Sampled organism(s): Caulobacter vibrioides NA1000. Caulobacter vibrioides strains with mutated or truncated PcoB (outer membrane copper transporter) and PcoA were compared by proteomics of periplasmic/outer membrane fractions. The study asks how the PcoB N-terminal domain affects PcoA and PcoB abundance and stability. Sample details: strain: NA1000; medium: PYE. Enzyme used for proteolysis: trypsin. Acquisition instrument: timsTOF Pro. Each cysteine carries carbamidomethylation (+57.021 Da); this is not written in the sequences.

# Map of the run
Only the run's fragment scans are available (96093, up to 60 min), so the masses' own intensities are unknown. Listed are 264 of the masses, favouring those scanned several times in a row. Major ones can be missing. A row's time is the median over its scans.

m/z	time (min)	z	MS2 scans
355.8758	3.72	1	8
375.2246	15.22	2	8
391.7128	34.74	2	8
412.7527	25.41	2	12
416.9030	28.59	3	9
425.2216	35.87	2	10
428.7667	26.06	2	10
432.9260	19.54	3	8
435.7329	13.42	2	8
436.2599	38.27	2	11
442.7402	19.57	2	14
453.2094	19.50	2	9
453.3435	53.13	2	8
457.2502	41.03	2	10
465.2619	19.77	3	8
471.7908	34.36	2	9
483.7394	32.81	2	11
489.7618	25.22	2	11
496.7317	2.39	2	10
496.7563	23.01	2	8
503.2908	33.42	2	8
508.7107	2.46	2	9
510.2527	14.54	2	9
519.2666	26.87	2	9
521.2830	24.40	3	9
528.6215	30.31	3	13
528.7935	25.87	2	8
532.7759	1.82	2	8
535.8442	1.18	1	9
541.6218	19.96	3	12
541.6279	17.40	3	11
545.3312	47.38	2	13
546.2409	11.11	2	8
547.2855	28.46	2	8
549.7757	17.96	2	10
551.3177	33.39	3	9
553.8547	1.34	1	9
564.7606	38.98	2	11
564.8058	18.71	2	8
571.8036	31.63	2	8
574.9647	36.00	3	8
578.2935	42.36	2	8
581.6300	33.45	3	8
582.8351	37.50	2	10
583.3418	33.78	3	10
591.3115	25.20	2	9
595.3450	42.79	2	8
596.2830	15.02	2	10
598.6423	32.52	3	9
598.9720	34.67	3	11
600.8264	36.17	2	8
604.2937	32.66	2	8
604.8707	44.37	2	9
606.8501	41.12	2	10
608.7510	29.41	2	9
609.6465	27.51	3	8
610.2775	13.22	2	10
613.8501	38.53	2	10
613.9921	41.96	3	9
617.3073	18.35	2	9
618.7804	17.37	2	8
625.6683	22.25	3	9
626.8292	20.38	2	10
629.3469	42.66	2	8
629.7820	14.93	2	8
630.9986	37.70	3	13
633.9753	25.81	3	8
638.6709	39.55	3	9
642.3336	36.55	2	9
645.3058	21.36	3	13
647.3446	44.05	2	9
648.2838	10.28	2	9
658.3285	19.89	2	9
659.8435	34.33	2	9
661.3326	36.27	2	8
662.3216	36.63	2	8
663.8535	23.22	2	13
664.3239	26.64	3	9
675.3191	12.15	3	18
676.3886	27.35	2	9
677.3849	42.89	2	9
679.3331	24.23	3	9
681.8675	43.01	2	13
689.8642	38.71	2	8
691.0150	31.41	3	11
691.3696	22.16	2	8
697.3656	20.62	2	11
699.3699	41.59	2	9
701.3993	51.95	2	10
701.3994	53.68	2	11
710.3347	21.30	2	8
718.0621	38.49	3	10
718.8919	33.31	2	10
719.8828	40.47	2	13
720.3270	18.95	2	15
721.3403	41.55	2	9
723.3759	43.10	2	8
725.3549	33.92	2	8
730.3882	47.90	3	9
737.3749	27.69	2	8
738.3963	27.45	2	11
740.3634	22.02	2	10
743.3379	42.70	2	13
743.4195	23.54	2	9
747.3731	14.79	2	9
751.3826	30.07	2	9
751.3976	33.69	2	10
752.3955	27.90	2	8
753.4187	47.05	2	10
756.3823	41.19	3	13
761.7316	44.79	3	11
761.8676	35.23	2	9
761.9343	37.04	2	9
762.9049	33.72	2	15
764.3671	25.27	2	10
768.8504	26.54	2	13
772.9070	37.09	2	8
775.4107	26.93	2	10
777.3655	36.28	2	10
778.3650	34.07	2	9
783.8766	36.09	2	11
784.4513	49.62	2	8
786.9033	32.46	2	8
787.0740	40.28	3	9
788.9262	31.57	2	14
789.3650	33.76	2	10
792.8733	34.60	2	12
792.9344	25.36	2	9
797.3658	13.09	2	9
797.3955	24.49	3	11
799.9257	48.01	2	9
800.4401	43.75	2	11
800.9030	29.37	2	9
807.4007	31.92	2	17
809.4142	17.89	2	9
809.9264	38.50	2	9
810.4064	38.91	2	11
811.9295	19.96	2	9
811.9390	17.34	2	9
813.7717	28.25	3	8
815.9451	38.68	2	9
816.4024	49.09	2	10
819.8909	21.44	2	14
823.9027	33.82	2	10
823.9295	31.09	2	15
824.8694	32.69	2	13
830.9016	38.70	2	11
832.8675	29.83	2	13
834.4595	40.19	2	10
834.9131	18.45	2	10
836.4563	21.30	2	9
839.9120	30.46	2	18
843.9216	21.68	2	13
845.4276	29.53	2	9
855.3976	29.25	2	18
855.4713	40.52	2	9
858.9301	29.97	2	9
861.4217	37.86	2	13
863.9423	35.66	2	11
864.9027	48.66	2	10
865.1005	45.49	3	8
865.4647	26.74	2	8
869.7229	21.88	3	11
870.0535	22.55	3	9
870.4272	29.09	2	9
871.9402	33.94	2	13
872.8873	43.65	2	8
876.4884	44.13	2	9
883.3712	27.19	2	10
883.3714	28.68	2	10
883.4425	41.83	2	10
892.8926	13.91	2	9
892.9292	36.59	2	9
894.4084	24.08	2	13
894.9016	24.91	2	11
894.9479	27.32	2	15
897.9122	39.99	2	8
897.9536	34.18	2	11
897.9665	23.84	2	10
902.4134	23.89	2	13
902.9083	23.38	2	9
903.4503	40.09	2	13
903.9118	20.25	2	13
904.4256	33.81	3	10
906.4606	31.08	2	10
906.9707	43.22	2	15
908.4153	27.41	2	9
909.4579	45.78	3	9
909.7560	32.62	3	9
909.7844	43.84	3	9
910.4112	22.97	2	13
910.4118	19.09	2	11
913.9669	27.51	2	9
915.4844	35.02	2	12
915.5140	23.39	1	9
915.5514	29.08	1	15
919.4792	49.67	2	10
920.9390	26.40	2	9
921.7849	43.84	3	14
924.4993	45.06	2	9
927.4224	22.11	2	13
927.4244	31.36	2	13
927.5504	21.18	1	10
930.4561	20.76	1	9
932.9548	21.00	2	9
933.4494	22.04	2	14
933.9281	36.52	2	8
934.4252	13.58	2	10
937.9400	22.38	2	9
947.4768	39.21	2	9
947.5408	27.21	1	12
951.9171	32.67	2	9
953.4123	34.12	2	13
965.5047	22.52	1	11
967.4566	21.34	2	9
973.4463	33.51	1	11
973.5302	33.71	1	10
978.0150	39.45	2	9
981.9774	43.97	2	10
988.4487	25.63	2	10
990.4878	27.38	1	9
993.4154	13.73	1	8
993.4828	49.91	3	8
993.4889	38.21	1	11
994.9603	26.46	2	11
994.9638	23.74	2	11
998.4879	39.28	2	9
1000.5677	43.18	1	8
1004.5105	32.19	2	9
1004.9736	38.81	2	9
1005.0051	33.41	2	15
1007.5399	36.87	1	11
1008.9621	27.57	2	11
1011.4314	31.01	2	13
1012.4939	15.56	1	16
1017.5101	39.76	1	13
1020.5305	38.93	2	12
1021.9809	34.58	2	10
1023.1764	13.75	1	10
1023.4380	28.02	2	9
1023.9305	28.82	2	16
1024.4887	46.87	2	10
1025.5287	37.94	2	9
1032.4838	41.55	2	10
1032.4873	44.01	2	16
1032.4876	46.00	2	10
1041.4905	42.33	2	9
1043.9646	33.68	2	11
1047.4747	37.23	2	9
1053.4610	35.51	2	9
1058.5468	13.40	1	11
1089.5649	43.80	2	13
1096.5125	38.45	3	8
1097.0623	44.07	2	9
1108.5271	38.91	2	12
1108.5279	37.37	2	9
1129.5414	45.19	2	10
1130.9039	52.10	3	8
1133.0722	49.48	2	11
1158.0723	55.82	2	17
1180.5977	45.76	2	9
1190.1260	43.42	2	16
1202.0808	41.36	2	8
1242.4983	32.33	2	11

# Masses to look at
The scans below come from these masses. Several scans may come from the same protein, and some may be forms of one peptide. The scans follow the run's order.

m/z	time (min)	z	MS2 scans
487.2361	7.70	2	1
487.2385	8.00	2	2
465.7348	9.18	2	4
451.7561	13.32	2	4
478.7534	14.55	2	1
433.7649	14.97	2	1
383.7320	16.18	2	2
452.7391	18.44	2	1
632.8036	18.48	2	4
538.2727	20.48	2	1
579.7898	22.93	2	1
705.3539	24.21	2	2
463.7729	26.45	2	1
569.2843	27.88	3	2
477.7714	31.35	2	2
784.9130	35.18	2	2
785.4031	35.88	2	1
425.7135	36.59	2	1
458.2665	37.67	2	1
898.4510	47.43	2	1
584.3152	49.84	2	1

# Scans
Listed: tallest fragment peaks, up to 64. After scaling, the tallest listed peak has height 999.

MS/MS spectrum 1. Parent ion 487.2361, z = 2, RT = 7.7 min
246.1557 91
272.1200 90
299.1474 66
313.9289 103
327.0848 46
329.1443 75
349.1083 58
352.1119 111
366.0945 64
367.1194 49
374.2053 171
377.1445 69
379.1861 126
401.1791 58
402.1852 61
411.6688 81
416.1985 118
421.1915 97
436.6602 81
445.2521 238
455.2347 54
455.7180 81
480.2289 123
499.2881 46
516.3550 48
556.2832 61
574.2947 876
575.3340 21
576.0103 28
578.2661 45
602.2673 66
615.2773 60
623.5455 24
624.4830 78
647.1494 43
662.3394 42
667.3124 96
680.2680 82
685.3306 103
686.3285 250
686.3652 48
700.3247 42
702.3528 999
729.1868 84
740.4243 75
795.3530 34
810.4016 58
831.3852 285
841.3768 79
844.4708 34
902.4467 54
Assignment: AAEQEAQAR, 0.99
Source protein: Chromosome partition protein Smc (smc, B8GZ28)
Labelled peaks: y2 = 246.1557, b3 = 272.1200, AEQ internal = 329.1443, y7^2+ = 416.1985, y4 = 445.2521, y5-H2O = 556.2832, y5 = 574.2947, y6-NH3 = 685.3306, y6 = 702.3528, y7 = 831.3852, y8 = 902.4467

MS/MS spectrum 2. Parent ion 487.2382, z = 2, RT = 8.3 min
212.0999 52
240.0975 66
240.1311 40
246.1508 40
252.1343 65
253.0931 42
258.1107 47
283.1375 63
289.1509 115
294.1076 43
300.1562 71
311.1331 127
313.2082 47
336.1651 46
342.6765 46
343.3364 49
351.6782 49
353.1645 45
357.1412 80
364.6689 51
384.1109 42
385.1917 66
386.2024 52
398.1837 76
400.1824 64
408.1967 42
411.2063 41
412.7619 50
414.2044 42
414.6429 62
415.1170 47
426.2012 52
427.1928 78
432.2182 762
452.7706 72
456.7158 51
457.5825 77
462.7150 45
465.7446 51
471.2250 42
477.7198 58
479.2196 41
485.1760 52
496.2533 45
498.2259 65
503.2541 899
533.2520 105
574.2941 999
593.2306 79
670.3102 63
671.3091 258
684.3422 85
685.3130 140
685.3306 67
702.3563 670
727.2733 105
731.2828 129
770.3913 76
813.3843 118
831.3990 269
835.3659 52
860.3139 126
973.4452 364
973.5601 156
Assignment: AAEQAAGEAR, 0.99
Source protein: Chromosome partition protein Smc (smc, B8GZ28)
Labelled peaks: EQ-H2O internal = 240.0975, y5^2+ = 252.1343, EQ internal = 258.1107, y7-H2O^2+ = 342.6765, y7^2+ = 351.6782, b4 = 400.1824, y4-H2O = 414.2044, y4 = 432.2182, b5 = 471.2250, y5 = 503.2541, y6 = 574.2941, y7-H2O = 684.3422, y7-NH3 = 685.3306, y7 = 702.3563, y8-H2O = 813.3843, y8 = 831.3990

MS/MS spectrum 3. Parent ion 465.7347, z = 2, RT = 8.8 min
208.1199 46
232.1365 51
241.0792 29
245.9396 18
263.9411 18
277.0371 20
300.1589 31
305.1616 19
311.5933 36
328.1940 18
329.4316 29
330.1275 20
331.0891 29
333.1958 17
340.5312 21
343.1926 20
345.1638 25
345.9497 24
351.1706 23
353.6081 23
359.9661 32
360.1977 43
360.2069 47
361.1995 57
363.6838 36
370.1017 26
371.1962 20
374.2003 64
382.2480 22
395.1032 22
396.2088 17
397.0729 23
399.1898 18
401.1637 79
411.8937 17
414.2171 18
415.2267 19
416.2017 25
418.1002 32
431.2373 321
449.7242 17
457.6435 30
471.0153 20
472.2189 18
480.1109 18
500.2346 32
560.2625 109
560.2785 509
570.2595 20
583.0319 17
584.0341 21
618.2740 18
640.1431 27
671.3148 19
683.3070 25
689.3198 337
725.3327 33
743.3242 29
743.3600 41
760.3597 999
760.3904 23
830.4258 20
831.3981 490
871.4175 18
Assignment: VAAEEAQGR, 0.99
Source protein: Chromosome partition protein Smc (smc, B8GZ28)
Labelled peaks: y2 = 232.1365, AEE internal = 330.1275, y6^2+ = 345.1638, y3 = 360.1977, b4 = 371.1962, AAEE internal = 401.1637, y8^2+ = 416.2017, y4 = 431.2373, b5 = 500.2346, y5 = 560.2785, y6-H2O = 671.3148, y6 = 689.3198, y7-NH3 = 743.3242, y7 = 760.3597, y8 = 831.3981

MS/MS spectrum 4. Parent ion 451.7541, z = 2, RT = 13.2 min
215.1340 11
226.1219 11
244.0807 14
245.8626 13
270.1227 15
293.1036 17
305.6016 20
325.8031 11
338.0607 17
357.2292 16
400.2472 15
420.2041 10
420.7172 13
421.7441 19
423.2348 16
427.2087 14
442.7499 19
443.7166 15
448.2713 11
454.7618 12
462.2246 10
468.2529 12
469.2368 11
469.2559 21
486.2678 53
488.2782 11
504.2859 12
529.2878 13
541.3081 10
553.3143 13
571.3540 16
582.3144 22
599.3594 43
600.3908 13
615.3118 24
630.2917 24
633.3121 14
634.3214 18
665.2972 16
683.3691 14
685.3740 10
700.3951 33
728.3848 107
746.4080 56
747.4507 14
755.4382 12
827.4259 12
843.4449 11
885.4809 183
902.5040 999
Assignment: RLESLER, 0.99
Source protein: Chromosome partition protein Smc (smc, B8GZ28)
Labelled peaks: precursor-H2O^2+ = 442.7499, b4-H2O = 468.2529, b4-NH3 = 469.2368, b4 = 486.2678, y4 = 504.2859, a5 = 571.3540, b5-NH3 = 582.3144, b5 = 599.3594, y5-H2O = 615.3118, y5 = 633.3121, b6 = 728.3848, y6 = 746.4080, precursor = 902.5040

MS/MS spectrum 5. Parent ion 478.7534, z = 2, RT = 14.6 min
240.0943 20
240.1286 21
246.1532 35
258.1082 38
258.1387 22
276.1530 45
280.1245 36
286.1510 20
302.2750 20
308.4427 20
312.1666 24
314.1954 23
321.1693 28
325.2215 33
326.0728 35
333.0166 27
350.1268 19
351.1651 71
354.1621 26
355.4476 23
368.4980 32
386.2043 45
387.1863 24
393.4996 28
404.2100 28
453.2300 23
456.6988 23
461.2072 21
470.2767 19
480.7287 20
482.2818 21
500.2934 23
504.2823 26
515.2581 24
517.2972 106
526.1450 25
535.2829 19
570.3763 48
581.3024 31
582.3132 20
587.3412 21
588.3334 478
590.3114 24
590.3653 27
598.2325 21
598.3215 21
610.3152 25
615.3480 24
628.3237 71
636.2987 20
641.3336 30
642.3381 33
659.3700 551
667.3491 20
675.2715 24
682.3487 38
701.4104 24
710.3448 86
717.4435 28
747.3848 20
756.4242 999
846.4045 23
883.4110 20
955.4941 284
Assignment: EAPAALQEK, 0.99
Source protein: Chromosome partition protein Smc (smc, B8GZ28)
Labelled peaks: QE internal = 258.1082, y2 = 276.1530, b3-H2O = 280.1245, b4-H2O = 351.1651, y3-H2O = 386.2043, y3-NH3 = 387.1863, y3 = 404.2100, y4 = 517.2972, b6-H2O = 535.2829, y5 = 588.3334, PAALQE internal = 610.3152, y6-NH3 = 642.3381, y6 = 659.3700, y7 = 756.4242

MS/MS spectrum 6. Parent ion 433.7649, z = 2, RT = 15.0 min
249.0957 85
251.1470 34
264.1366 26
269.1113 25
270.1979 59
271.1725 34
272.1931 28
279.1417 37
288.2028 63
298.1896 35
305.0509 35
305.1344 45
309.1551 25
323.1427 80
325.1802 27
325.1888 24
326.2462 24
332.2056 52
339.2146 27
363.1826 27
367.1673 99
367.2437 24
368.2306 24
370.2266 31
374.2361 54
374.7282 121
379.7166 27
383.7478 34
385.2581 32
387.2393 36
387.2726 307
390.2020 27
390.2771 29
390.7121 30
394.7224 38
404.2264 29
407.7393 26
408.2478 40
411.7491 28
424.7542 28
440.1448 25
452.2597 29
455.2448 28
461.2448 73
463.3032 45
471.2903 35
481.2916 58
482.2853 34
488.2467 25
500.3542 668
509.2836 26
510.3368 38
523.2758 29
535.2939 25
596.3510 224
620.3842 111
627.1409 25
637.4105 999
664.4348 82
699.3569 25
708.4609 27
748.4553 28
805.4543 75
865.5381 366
Assignment: TQHIVLR, 0.95
Source protein: 2'-5' RNA ligase family protein (CCNA_01713, A0A0H3C8S8)
Labelled peaks: y2-NH3 = 271.1725, y2 = 288.2028, b3 = 367.1673, y6-NH3^2+ = 374.7282, y3 = 387.2726, precursor-H2O^2+ = 424.7542, HIVL internal = 463.3032, y4 = 500.3542, y5-NH3 = 620.3842, y5 = 637.4105, y6-NH3 = 748.4553

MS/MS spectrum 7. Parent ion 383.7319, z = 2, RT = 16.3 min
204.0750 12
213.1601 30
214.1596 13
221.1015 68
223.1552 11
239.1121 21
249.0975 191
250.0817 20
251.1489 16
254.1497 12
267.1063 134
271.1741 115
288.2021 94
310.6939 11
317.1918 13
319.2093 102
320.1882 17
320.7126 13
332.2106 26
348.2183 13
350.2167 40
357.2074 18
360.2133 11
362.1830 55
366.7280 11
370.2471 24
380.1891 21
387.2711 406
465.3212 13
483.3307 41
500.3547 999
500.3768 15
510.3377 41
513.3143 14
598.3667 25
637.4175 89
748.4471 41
Assignment: APPALAAR, 0.60
Source protein: Chromosome partition protein Smc (smc, B8GZ28), if the peptide is right
Labelled peaks: y3 = 317.1918, y7^2+ = 348.2183, y6 = 598.3667

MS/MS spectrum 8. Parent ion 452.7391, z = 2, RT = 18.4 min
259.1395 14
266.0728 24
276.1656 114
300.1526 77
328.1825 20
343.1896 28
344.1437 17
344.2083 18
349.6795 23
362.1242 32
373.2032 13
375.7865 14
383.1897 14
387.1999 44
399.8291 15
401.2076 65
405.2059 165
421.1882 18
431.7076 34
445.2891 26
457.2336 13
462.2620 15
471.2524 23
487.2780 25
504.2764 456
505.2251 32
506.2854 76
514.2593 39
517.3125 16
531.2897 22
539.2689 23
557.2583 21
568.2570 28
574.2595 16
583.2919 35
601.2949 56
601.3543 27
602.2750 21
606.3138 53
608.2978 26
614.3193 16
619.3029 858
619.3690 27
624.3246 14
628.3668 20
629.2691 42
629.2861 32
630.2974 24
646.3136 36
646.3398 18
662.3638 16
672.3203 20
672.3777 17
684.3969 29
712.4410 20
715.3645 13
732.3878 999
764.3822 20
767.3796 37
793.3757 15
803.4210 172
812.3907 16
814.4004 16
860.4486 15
Assignment: TALDVETR, 0.99
Source protein: Chromosome partition protein Smc (smc, B8GZ28)
Labelled peaks: y2-NH3 = 259.1395, y2 = 276.1656, ALD internal = 300.1526, DVE internal = 344.1437, b4-H2O = 383.1897, y3-H2O = 387.1999, y3 = 405.2059, y4 = 504.2764, y5-H2O = 601.2949, y5-NH3 = 602.2750, y5 = 619.3029, y6-NH3 = 715.3645, y6 = 732.3878, y7 = 803.4210

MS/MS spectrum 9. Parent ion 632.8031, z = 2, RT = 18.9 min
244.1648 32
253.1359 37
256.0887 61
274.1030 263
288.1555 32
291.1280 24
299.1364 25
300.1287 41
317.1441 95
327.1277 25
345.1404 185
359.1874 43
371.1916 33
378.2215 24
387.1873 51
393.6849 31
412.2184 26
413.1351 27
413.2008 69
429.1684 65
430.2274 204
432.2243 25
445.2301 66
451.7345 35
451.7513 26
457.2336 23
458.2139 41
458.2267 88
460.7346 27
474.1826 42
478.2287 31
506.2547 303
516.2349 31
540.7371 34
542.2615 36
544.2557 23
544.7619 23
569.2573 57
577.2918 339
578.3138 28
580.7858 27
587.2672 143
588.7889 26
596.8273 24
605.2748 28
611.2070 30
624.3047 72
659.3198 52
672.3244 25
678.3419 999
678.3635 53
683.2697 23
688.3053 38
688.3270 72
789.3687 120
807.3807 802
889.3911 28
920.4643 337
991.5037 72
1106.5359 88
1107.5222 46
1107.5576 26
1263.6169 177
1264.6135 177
Assignment: ASDALETAETTR, 0.99
Source protein: Chromosome partition protein Smc (smc, B8GZ28)
Labelled peaks: b3-H2O = 256.0887, b3 = 274.1030, a4 = 317.1441, b4-H2O = 327.1277, b4 = 345.1404, SDAL internal = 387.1873, a5 = 430.2274, y8-H2O^2+ = 451.7345, b5 = 458.2267, y8^2+ = 460.7346, y4 = 506.2547, y10-H2O^2+ = 544.7619, b6-H2O = 569.2573, y5 = 577.2918, b6 = 587.2672, y6 = 678.3419, b7 = 688.3053, y7-H2O = 789.3687, y7 = 807.3807, y8 = 920.4643, y9 = 991.5037, y10 = 1106.5359

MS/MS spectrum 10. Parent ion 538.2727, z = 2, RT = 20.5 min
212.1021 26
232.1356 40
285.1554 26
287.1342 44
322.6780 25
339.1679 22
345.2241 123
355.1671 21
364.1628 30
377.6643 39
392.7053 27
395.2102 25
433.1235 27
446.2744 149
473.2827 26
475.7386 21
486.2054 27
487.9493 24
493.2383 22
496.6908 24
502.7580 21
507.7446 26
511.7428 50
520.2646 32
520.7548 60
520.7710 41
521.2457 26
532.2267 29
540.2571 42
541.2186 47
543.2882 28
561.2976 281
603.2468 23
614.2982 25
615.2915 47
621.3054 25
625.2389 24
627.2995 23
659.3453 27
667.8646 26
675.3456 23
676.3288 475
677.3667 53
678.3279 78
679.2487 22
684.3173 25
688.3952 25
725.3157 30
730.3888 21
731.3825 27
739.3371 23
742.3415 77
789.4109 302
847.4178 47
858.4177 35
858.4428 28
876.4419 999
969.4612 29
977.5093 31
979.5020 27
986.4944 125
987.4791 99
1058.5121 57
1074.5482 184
Assignment: AQSLDDTIGR, 0.99
Source protein: Chromosome partition protein Smc (smc, B8GZ28)
Labelled peaks: b3 = 287.1342, y3 = 345.2241, y7^2+ = 395.2102, y4 = 446.2744, y9^2+ = 502.7580, y5-H2O = 543.2882, y5 = 561.2976, y6 = 676.3288, y7 = 789.4109, y8-H2O = 858.4428, y8 = 876.4419, y9-H2O = 986.4944, y9-NH3 = 987.4791

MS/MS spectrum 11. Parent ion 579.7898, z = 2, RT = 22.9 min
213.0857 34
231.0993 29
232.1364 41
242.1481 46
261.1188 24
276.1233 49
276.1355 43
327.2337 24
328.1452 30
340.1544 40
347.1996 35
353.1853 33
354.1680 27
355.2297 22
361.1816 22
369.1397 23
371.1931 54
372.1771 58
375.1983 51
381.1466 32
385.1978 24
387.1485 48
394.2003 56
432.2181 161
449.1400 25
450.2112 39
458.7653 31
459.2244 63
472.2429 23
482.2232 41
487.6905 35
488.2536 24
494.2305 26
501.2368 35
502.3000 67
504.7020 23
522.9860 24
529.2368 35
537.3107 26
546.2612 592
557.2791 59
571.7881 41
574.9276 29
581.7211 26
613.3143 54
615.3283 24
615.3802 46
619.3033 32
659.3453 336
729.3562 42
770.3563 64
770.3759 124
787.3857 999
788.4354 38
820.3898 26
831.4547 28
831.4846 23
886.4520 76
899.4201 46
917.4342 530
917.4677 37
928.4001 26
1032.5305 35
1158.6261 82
Assignment: AGIEELNAEGR, 0.99
Source protein: Chromosome partition protein Smc (smc, B8GZ28)
Labelled peaks: y2 = 232.1364, b3 = 242.1481, b4-H2O = 353.1853, y3 = 361.1816, b4 = 371.1931, IEE internal = 372.1771, y4 = 432.2181, y8-H2O^2+ = 450.2112, y8^2+ = 459.2244, b5-H2O = 482.2232, y5-NH3 = 529.2368, y5 = 546.2612, b6 = 613.3143, y6 = 659.3453, y7-H2O = 770.3759, y8-H2O = 899.4201, y8 = 917.4342

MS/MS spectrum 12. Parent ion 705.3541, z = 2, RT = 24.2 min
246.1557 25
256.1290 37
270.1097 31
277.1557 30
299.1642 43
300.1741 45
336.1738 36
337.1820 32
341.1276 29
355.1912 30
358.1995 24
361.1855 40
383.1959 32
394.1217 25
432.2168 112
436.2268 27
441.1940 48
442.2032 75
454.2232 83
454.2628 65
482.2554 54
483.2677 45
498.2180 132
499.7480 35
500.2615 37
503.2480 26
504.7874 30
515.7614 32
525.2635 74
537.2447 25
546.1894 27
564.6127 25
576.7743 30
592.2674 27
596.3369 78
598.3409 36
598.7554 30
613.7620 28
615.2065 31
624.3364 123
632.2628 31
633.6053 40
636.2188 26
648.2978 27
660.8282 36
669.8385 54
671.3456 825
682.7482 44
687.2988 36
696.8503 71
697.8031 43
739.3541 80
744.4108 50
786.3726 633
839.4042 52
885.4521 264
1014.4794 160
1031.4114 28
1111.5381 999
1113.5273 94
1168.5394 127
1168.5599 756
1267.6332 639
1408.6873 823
Assignment: AAVGPEVDPAAADAR, 0.99
Source protein: Chromosome partition protein Smc (smc, B8GZ28)
Labelled peaks: y2 = 246.1557, y7^2+ = 336.1738, y3 = 361.1855, y4 = 432.2168, PEVD internal = 441.1940, y5 = 503.2480, b6 = 525.2635, a7 = 596.3369, b7 = 624.3364, y14-H2O^2+ = 660.8282, y14^2+ = 669.8385, y7 = 671.3456, precursor-NH3^2+ = 696.8503, b8 = 739.3541, y8 = 786.3726, y9 = 885.4521, y10 = 1014.4794, y11 = 1111.5381, y12 = 1168.5599, y13 = 1267.6332

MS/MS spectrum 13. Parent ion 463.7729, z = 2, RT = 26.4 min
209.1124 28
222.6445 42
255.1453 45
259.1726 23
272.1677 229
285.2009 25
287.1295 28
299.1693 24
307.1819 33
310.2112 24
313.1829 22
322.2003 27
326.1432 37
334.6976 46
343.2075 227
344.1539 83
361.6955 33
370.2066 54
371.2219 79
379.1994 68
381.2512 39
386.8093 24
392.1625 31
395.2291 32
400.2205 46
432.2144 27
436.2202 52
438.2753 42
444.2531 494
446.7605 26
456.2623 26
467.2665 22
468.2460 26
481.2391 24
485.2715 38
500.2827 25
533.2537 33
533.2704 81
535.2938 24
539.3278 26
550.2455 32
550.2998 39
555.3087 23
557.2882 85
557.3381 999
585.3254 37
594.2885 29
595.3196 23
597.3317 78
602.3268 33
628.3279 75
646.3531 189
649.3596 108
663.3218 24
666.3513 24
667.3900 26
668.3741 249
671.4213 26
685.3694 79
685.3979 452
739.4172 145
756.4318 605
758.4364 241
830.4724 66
Assignment: GLAQLTAPR, 0.99
Source protein: Chromosome partition protein Smc (smc, B8GZ28)
Labelled peaks: y2-NH3 = 255.1453, y2 = 272.1677, LAQ internal = 313.1829, y3 = 343.2075, b4 = 370.2066, y4 = 444.2531, y5-H2O = 539.3278, y5 = 557.3381, y6-H2O = 667.3900, y6-NH3 = 668.3741, y6 = 685.3979, y7 = 756.4318

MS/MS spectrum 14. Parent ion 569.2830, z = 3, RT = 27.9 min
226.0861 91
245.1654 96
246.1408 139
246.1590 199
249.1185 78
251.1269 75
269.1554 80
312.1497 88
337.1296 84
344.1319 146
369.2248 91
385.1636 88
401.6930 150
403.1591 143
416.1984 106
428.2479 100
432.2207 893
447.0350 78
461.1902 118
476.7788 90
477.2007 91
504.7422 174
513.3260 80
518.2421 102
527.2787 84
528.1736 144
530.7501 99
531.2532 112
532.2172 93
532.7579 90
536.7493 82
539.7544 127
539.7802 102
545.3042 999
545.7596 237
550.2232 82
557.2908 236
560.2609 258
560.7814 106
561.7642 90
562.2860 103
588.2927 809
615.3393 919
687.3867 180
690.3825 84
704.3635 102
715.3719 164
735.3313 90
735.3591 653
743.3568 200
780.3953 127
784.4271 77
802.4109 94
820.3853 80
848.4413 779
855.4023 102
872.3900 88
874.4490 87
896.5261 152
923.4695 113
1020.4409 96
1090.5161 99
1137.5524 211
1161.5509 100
Assignment: FEAEKVEADAALGEAR, 0.99
Source protein: Chromosome partition protein Smc (smc, B8GZ28)
Labelled peaks: y2 = 246.1590, a2 = 249.1185, y4 = 432.2207, b4 = 477.2007, b10-H2O^2+ = 536.7493, y5 = 545.3042, b10^2+ = 545.7596, y12^2+ = 615.3393, y7 = 687.3867, b6 = 704.3635, y14^2+ = 715.3719, y8 = 802.4109, b10 = 1090.5161, b11 = 1161.5509

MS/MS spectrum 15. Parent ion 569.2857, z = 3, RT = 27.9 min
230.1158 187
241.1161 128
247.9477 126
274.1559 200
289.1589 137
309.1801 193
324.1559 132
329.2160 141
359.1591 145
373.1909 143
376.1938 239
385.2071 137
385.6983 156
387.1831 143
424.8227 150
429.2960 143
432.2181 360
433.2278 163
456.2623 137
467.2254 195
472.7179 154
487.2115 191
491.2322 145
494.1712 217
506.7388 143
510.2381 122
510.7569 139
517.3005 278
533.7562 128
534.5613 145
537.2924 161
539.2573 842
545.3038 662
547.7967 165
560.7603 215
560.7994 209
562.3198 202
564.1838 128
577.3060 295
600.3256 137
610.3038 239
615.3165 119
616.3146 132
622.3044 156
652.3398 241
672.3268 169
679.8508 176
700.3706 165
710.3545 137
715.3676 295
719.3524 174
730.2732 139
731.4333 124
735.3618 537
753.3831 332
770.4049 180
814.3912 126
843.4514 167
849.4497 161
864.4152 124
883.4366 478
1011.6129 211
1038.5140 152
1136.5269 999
The same precursor as scan 14 and at about the same time. The peaks in common include that scan's y4, y5 and y14^2+.
Assignment: FEAEKVEADAALGEAR, 0.90
Source protein: Chromosome partition protein Smc (smc, B8GZ28)
Labelled peaks: y4 = 432.2181, b9^2+ = 510.2381, y5 = 545.3038, y13^2+ = 679.8508, y14^2+ = 715.3676
Probable co-eluting peptide: VGVETLYSGGR, 2+, precursor 569.30. Ions: y4 = 376.1938, b4 = 385.2071, y5 = 539.2573, y6 = 652.3398, y10 = 1038.5140

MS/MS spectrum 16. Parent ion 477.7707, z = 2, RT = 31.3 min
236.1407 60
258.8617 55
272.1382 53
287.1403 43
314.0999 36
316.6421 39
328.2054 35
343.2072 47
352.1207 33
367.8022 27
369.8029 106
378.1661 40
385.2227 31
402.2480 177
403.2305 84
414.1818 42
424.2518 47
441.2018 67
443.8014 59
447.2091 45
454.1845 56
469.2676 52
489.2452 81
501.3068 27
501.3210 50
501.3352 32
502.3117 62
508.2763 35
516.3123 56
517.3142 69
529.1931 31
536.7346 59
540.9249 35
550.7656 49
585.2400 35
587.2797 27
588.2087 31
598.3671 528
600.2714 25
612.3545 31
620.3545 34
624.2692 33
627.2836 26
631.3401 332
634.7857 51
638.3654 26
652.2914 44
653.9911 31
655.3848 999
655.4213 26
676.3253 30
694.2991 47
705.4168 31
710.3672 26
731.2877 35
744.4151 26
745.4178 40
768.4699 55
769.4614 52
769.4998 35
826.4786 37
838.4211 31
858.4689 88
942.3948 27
Assignment: DAIGPVNLR, 0.99
Source protein: Chromosome partition protein Smc (smc, B8GZ28)
Labelled peaks: y3-NH3 = 385.2227, y3 = 402.2480, precursor-NH3^2+ = 469.2676, y4 = 501.3210, y5 = 598.3671, y6-NH3 = 638.3654, y6 = 655.3848, y7 = 768.4699

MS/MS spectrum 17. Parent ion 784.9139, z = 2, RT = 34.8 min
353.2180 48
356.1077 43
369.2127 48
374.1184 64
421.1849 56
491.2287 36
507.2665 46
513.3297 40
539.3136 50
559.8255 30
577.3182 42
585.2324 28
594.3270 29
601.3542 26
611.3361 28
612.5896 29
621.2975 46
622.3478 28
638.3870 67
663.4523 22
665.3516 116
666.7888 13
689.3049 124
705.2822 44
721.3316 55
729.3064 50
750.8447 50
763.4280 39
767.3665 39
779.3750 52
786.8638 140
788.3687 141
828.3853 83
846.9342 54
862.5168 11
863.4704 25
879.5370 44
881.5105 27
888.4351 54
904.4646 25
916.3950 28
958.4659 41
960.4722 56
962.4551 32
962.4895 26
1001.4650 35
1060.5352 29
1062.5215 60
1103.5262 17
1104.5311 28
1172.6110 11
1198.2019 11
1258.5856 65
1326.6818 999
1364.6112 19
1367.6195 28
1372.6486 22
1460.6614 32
Assignment: IEPGLTAVVGPNGCGK, 0.50; or IEPGLTGIVGPNGCGK, 0.25
Labelled peaks, assuming the first: VVGP internal = 353.2180, PGLT internal = 369.2127, y4 = 421.1849, PGLTAV internal = 539.3136, b6 = 611.3361, y7 = 689.3049, b8-H2O = 763.4280, y8 = 788.3687, y10 = 958.4659, y12 = 1172.6110, y14 = 1326.6818

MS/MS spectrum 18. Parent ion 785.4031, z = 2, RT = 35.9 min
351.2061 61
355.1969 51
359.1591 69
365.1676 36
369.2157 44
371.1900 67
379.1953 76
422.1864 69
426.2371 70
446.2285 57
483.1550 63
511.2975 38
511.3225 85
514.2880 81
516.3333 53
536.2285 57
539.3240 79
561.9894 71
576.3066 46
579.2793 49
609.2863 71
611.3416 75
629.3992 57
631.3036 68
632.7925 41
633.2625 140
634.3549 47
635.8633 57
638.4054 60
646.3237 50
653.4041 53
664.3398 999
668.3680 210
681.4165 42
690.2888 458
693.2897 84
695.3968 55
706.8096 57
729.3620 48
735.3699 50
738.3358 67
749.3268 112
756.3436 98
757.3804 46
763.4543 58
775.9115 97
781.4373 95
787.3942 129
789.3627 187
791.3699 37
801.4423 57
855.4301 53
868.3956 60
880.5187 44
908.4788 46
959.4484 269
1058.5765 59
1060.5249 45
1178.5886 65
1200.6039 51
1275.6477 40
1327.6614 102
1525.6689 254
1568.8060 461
Assignment: IEPGLTGIVGPN[Deamidated]GCGK, 0.80
Source protein: Chromosome partition protein Smc (smc, B8GZ28), if the peptide is right
Labelled peaks: PGLT internal = 369.2157, b4-H2O = 379.1953, PGLTG internal = 426.2371, PGLTGI internal = 539.3240, b6 = 611.3416, y6 = 633.2625, y14^2+ = 664.3398, b7 = 668.3680, y7 = 690.2888, b8 = 781.4373, y8 = 789.3627, b9 = 880.5187, y10 = 959.4484, y11 = 1060.5249, y14 = 1327.6614

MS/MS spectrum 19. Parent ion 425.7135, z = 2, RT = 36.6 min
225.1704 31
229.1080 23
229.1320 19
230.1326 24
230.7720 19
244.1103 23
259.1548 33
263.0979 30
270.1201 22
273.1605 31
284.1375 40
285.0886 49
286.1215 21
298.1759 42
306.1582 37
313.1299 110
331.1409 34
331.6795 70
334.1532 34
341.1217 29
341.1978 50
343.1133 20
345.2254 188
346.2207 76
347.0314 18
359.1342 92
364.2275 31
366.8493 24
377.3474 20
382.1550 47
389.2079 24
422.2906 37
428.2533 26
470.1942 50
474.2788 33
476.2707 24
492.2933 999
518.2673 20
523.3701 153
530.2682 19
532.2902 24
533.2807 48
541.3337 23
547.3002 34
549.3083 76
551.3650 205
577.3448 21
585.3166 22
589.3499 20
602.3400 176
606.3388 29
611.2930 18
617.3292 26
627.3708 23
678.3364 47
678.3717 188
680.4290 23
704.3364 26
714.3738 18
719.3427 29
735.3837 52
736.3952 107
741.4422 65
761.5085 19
Assignment: WDGFVAR, 0.70
Source protein: Chromosome partition protein Smc (smc, B8GZ28), if the peptide is right
Labelled peaks: y2-NH3 = 229.1320, a3 = 331.1409, b3-H2O = 341.1217, y3 = 345.2254, b3 = 359.1342, y4-H2O = 474.2788, y4 = 492.2933, y5-NH3 = 532.2902, y5 = 549.3083

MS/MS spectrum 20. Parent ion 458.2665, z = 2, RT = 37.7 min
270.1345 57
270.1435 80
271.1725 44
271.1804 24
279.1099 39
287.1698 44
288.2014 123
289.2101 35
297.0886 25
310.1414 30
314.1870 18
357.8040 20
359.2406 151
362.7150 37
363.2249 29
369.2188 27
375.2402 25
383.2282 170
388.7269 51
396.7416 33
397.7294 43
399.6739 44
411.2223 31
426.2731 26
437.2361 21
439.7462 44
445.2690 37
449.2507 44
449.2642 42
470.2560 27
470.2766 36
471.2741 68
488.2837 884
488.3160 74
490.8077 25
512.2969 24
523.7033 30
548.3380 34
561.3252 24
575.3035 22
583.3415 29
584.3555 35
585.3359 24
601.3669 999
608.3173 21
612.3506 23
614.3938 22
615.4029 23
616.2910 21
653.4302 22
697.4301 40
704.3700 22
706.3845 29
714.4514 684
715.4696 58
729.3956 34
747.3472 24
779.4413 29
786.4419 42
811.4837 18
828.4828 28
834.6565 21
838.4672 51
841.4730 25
Assignment: SNLLEALR, 0.99
Source protein: Chromosome partition protein Smc (smc, B8GZ28)
Labelled peaks: a3 = 287.1698, y2 = 288.2014, y3 = 359.2406, b4-NH3 = 411.2223, precursor-H2O^2+ = 449.2642, y4-H2O = 470.2766, y4 = 488.2837, y5 = 601.3669, y6-NH3 = 697.4301, y6 = 714.4514

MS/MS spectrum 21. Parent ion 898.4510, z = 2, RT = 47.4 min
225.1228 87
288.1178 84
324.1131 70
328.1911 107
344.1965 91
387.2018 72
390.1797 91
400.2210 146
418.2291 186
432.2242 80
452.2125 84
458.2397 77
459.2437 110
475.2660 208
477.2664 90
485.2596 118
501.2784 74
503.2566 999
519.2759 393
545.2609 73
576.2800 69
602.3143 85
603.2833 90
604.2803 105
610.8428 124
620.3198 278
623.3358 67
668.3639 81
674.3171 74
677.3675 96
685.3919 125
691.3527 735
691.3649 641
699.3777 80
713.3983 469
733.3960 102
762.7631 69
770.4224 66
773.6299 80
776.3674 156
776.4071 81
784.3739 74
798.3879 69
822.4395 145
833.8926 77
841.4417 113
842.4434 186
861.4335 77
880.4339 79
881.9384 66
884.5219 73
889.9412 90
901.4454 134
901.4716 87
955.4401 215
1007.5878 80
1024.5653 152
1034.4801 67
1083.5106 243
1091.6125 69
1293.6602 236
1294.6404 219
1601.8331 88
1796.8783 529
Assignment: not identified

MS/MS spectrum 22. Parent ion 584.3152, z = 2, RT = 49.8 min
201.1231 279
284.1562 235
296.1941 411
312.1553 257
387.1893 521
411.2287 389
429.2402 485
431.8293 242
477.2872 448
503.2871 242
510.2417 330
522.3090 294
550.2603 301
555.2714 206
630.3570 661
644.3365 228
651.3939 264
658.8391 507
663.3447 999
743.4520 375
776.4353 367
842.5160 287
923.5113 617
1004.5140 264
Assignment: LMFLLYPDR, 0.99
Source protein: 2'-5' RNA ligase family protein (CCNA_01713, A0A0H3C8S8)
Labelled peaks: y4 = 550.2603, y5 = 663.3447, y6 = 776.4353, y7 = 923.5113

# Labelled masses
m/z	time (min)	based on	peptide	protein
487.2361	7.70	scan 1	AAEQEAQAR	smc
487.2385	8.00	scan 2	AAEQAAGEAR	smc
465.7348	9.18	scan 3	VAAEEAQGR	smc
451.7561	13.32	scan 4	RLESLER	smc
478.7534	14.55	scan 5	EAPAALQEK	smc
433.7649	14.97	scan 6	TQHIVLR	2'-5' RNA ligase family protein (A0A0H3C8S8)
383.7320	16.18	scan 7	APPALAAR (uncertain)	smc, if the peptide is right
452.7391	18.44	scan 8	TALDVETR	smc
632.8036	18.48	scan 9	ASDALETAETTR	smc
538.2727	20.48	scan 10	AQSLDDTIGR	smc
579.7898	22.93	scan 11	AGIEELNAEGR	smc
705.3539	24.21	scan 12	AAVGPEVDPAAADAR	smc
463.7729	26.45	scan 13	GLAQLTAPR	smc
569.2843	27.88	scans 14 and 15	FEAEKVEADAALGEAR	smc
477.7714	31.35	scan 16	DAIGPVNLR	smc
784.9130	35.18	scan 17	IEPGLTAVVGPNGCGK (uncertain)	-
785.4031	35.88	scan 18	IEPGLTGIVGPN[Deamidated]GCGK (uncertain)	smc, if the peptide is right
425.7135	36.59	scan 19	WDGFVAR (uncertain)	smc, if the peptide is right
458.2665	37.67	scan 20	SNLLEALR	smc
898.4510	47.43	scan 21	unlabelled	-
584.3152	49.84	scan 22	LMFLLYPDR	2'-5' RNA ligase family protein (A0A0H3C8S8)

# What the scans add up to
- Scans 1, 2, 3, 4, 5, 8, 9, 10, 11, 12, 13, 14, 15, 16 and 20: 14 peptides of Chromosome partition protein Smc (smc, B8GZ28). These scans cover residues 38-45, 391-399, 427-441, 468-476, 495-503, 703-728, 763-770, 778-784, 819-827, 845-856, 865-874, 939-947 and 978-988 of its 1147 residues. Scans 7, 18 and 19 may belong here too.
- Scans 6 and 22: 2 peptides of 2'-5' RNA ligase family protein (CCNA_01713, A0A0H3C8S8). These scans cover residues 21-29 and 181-187 of its 192 residues.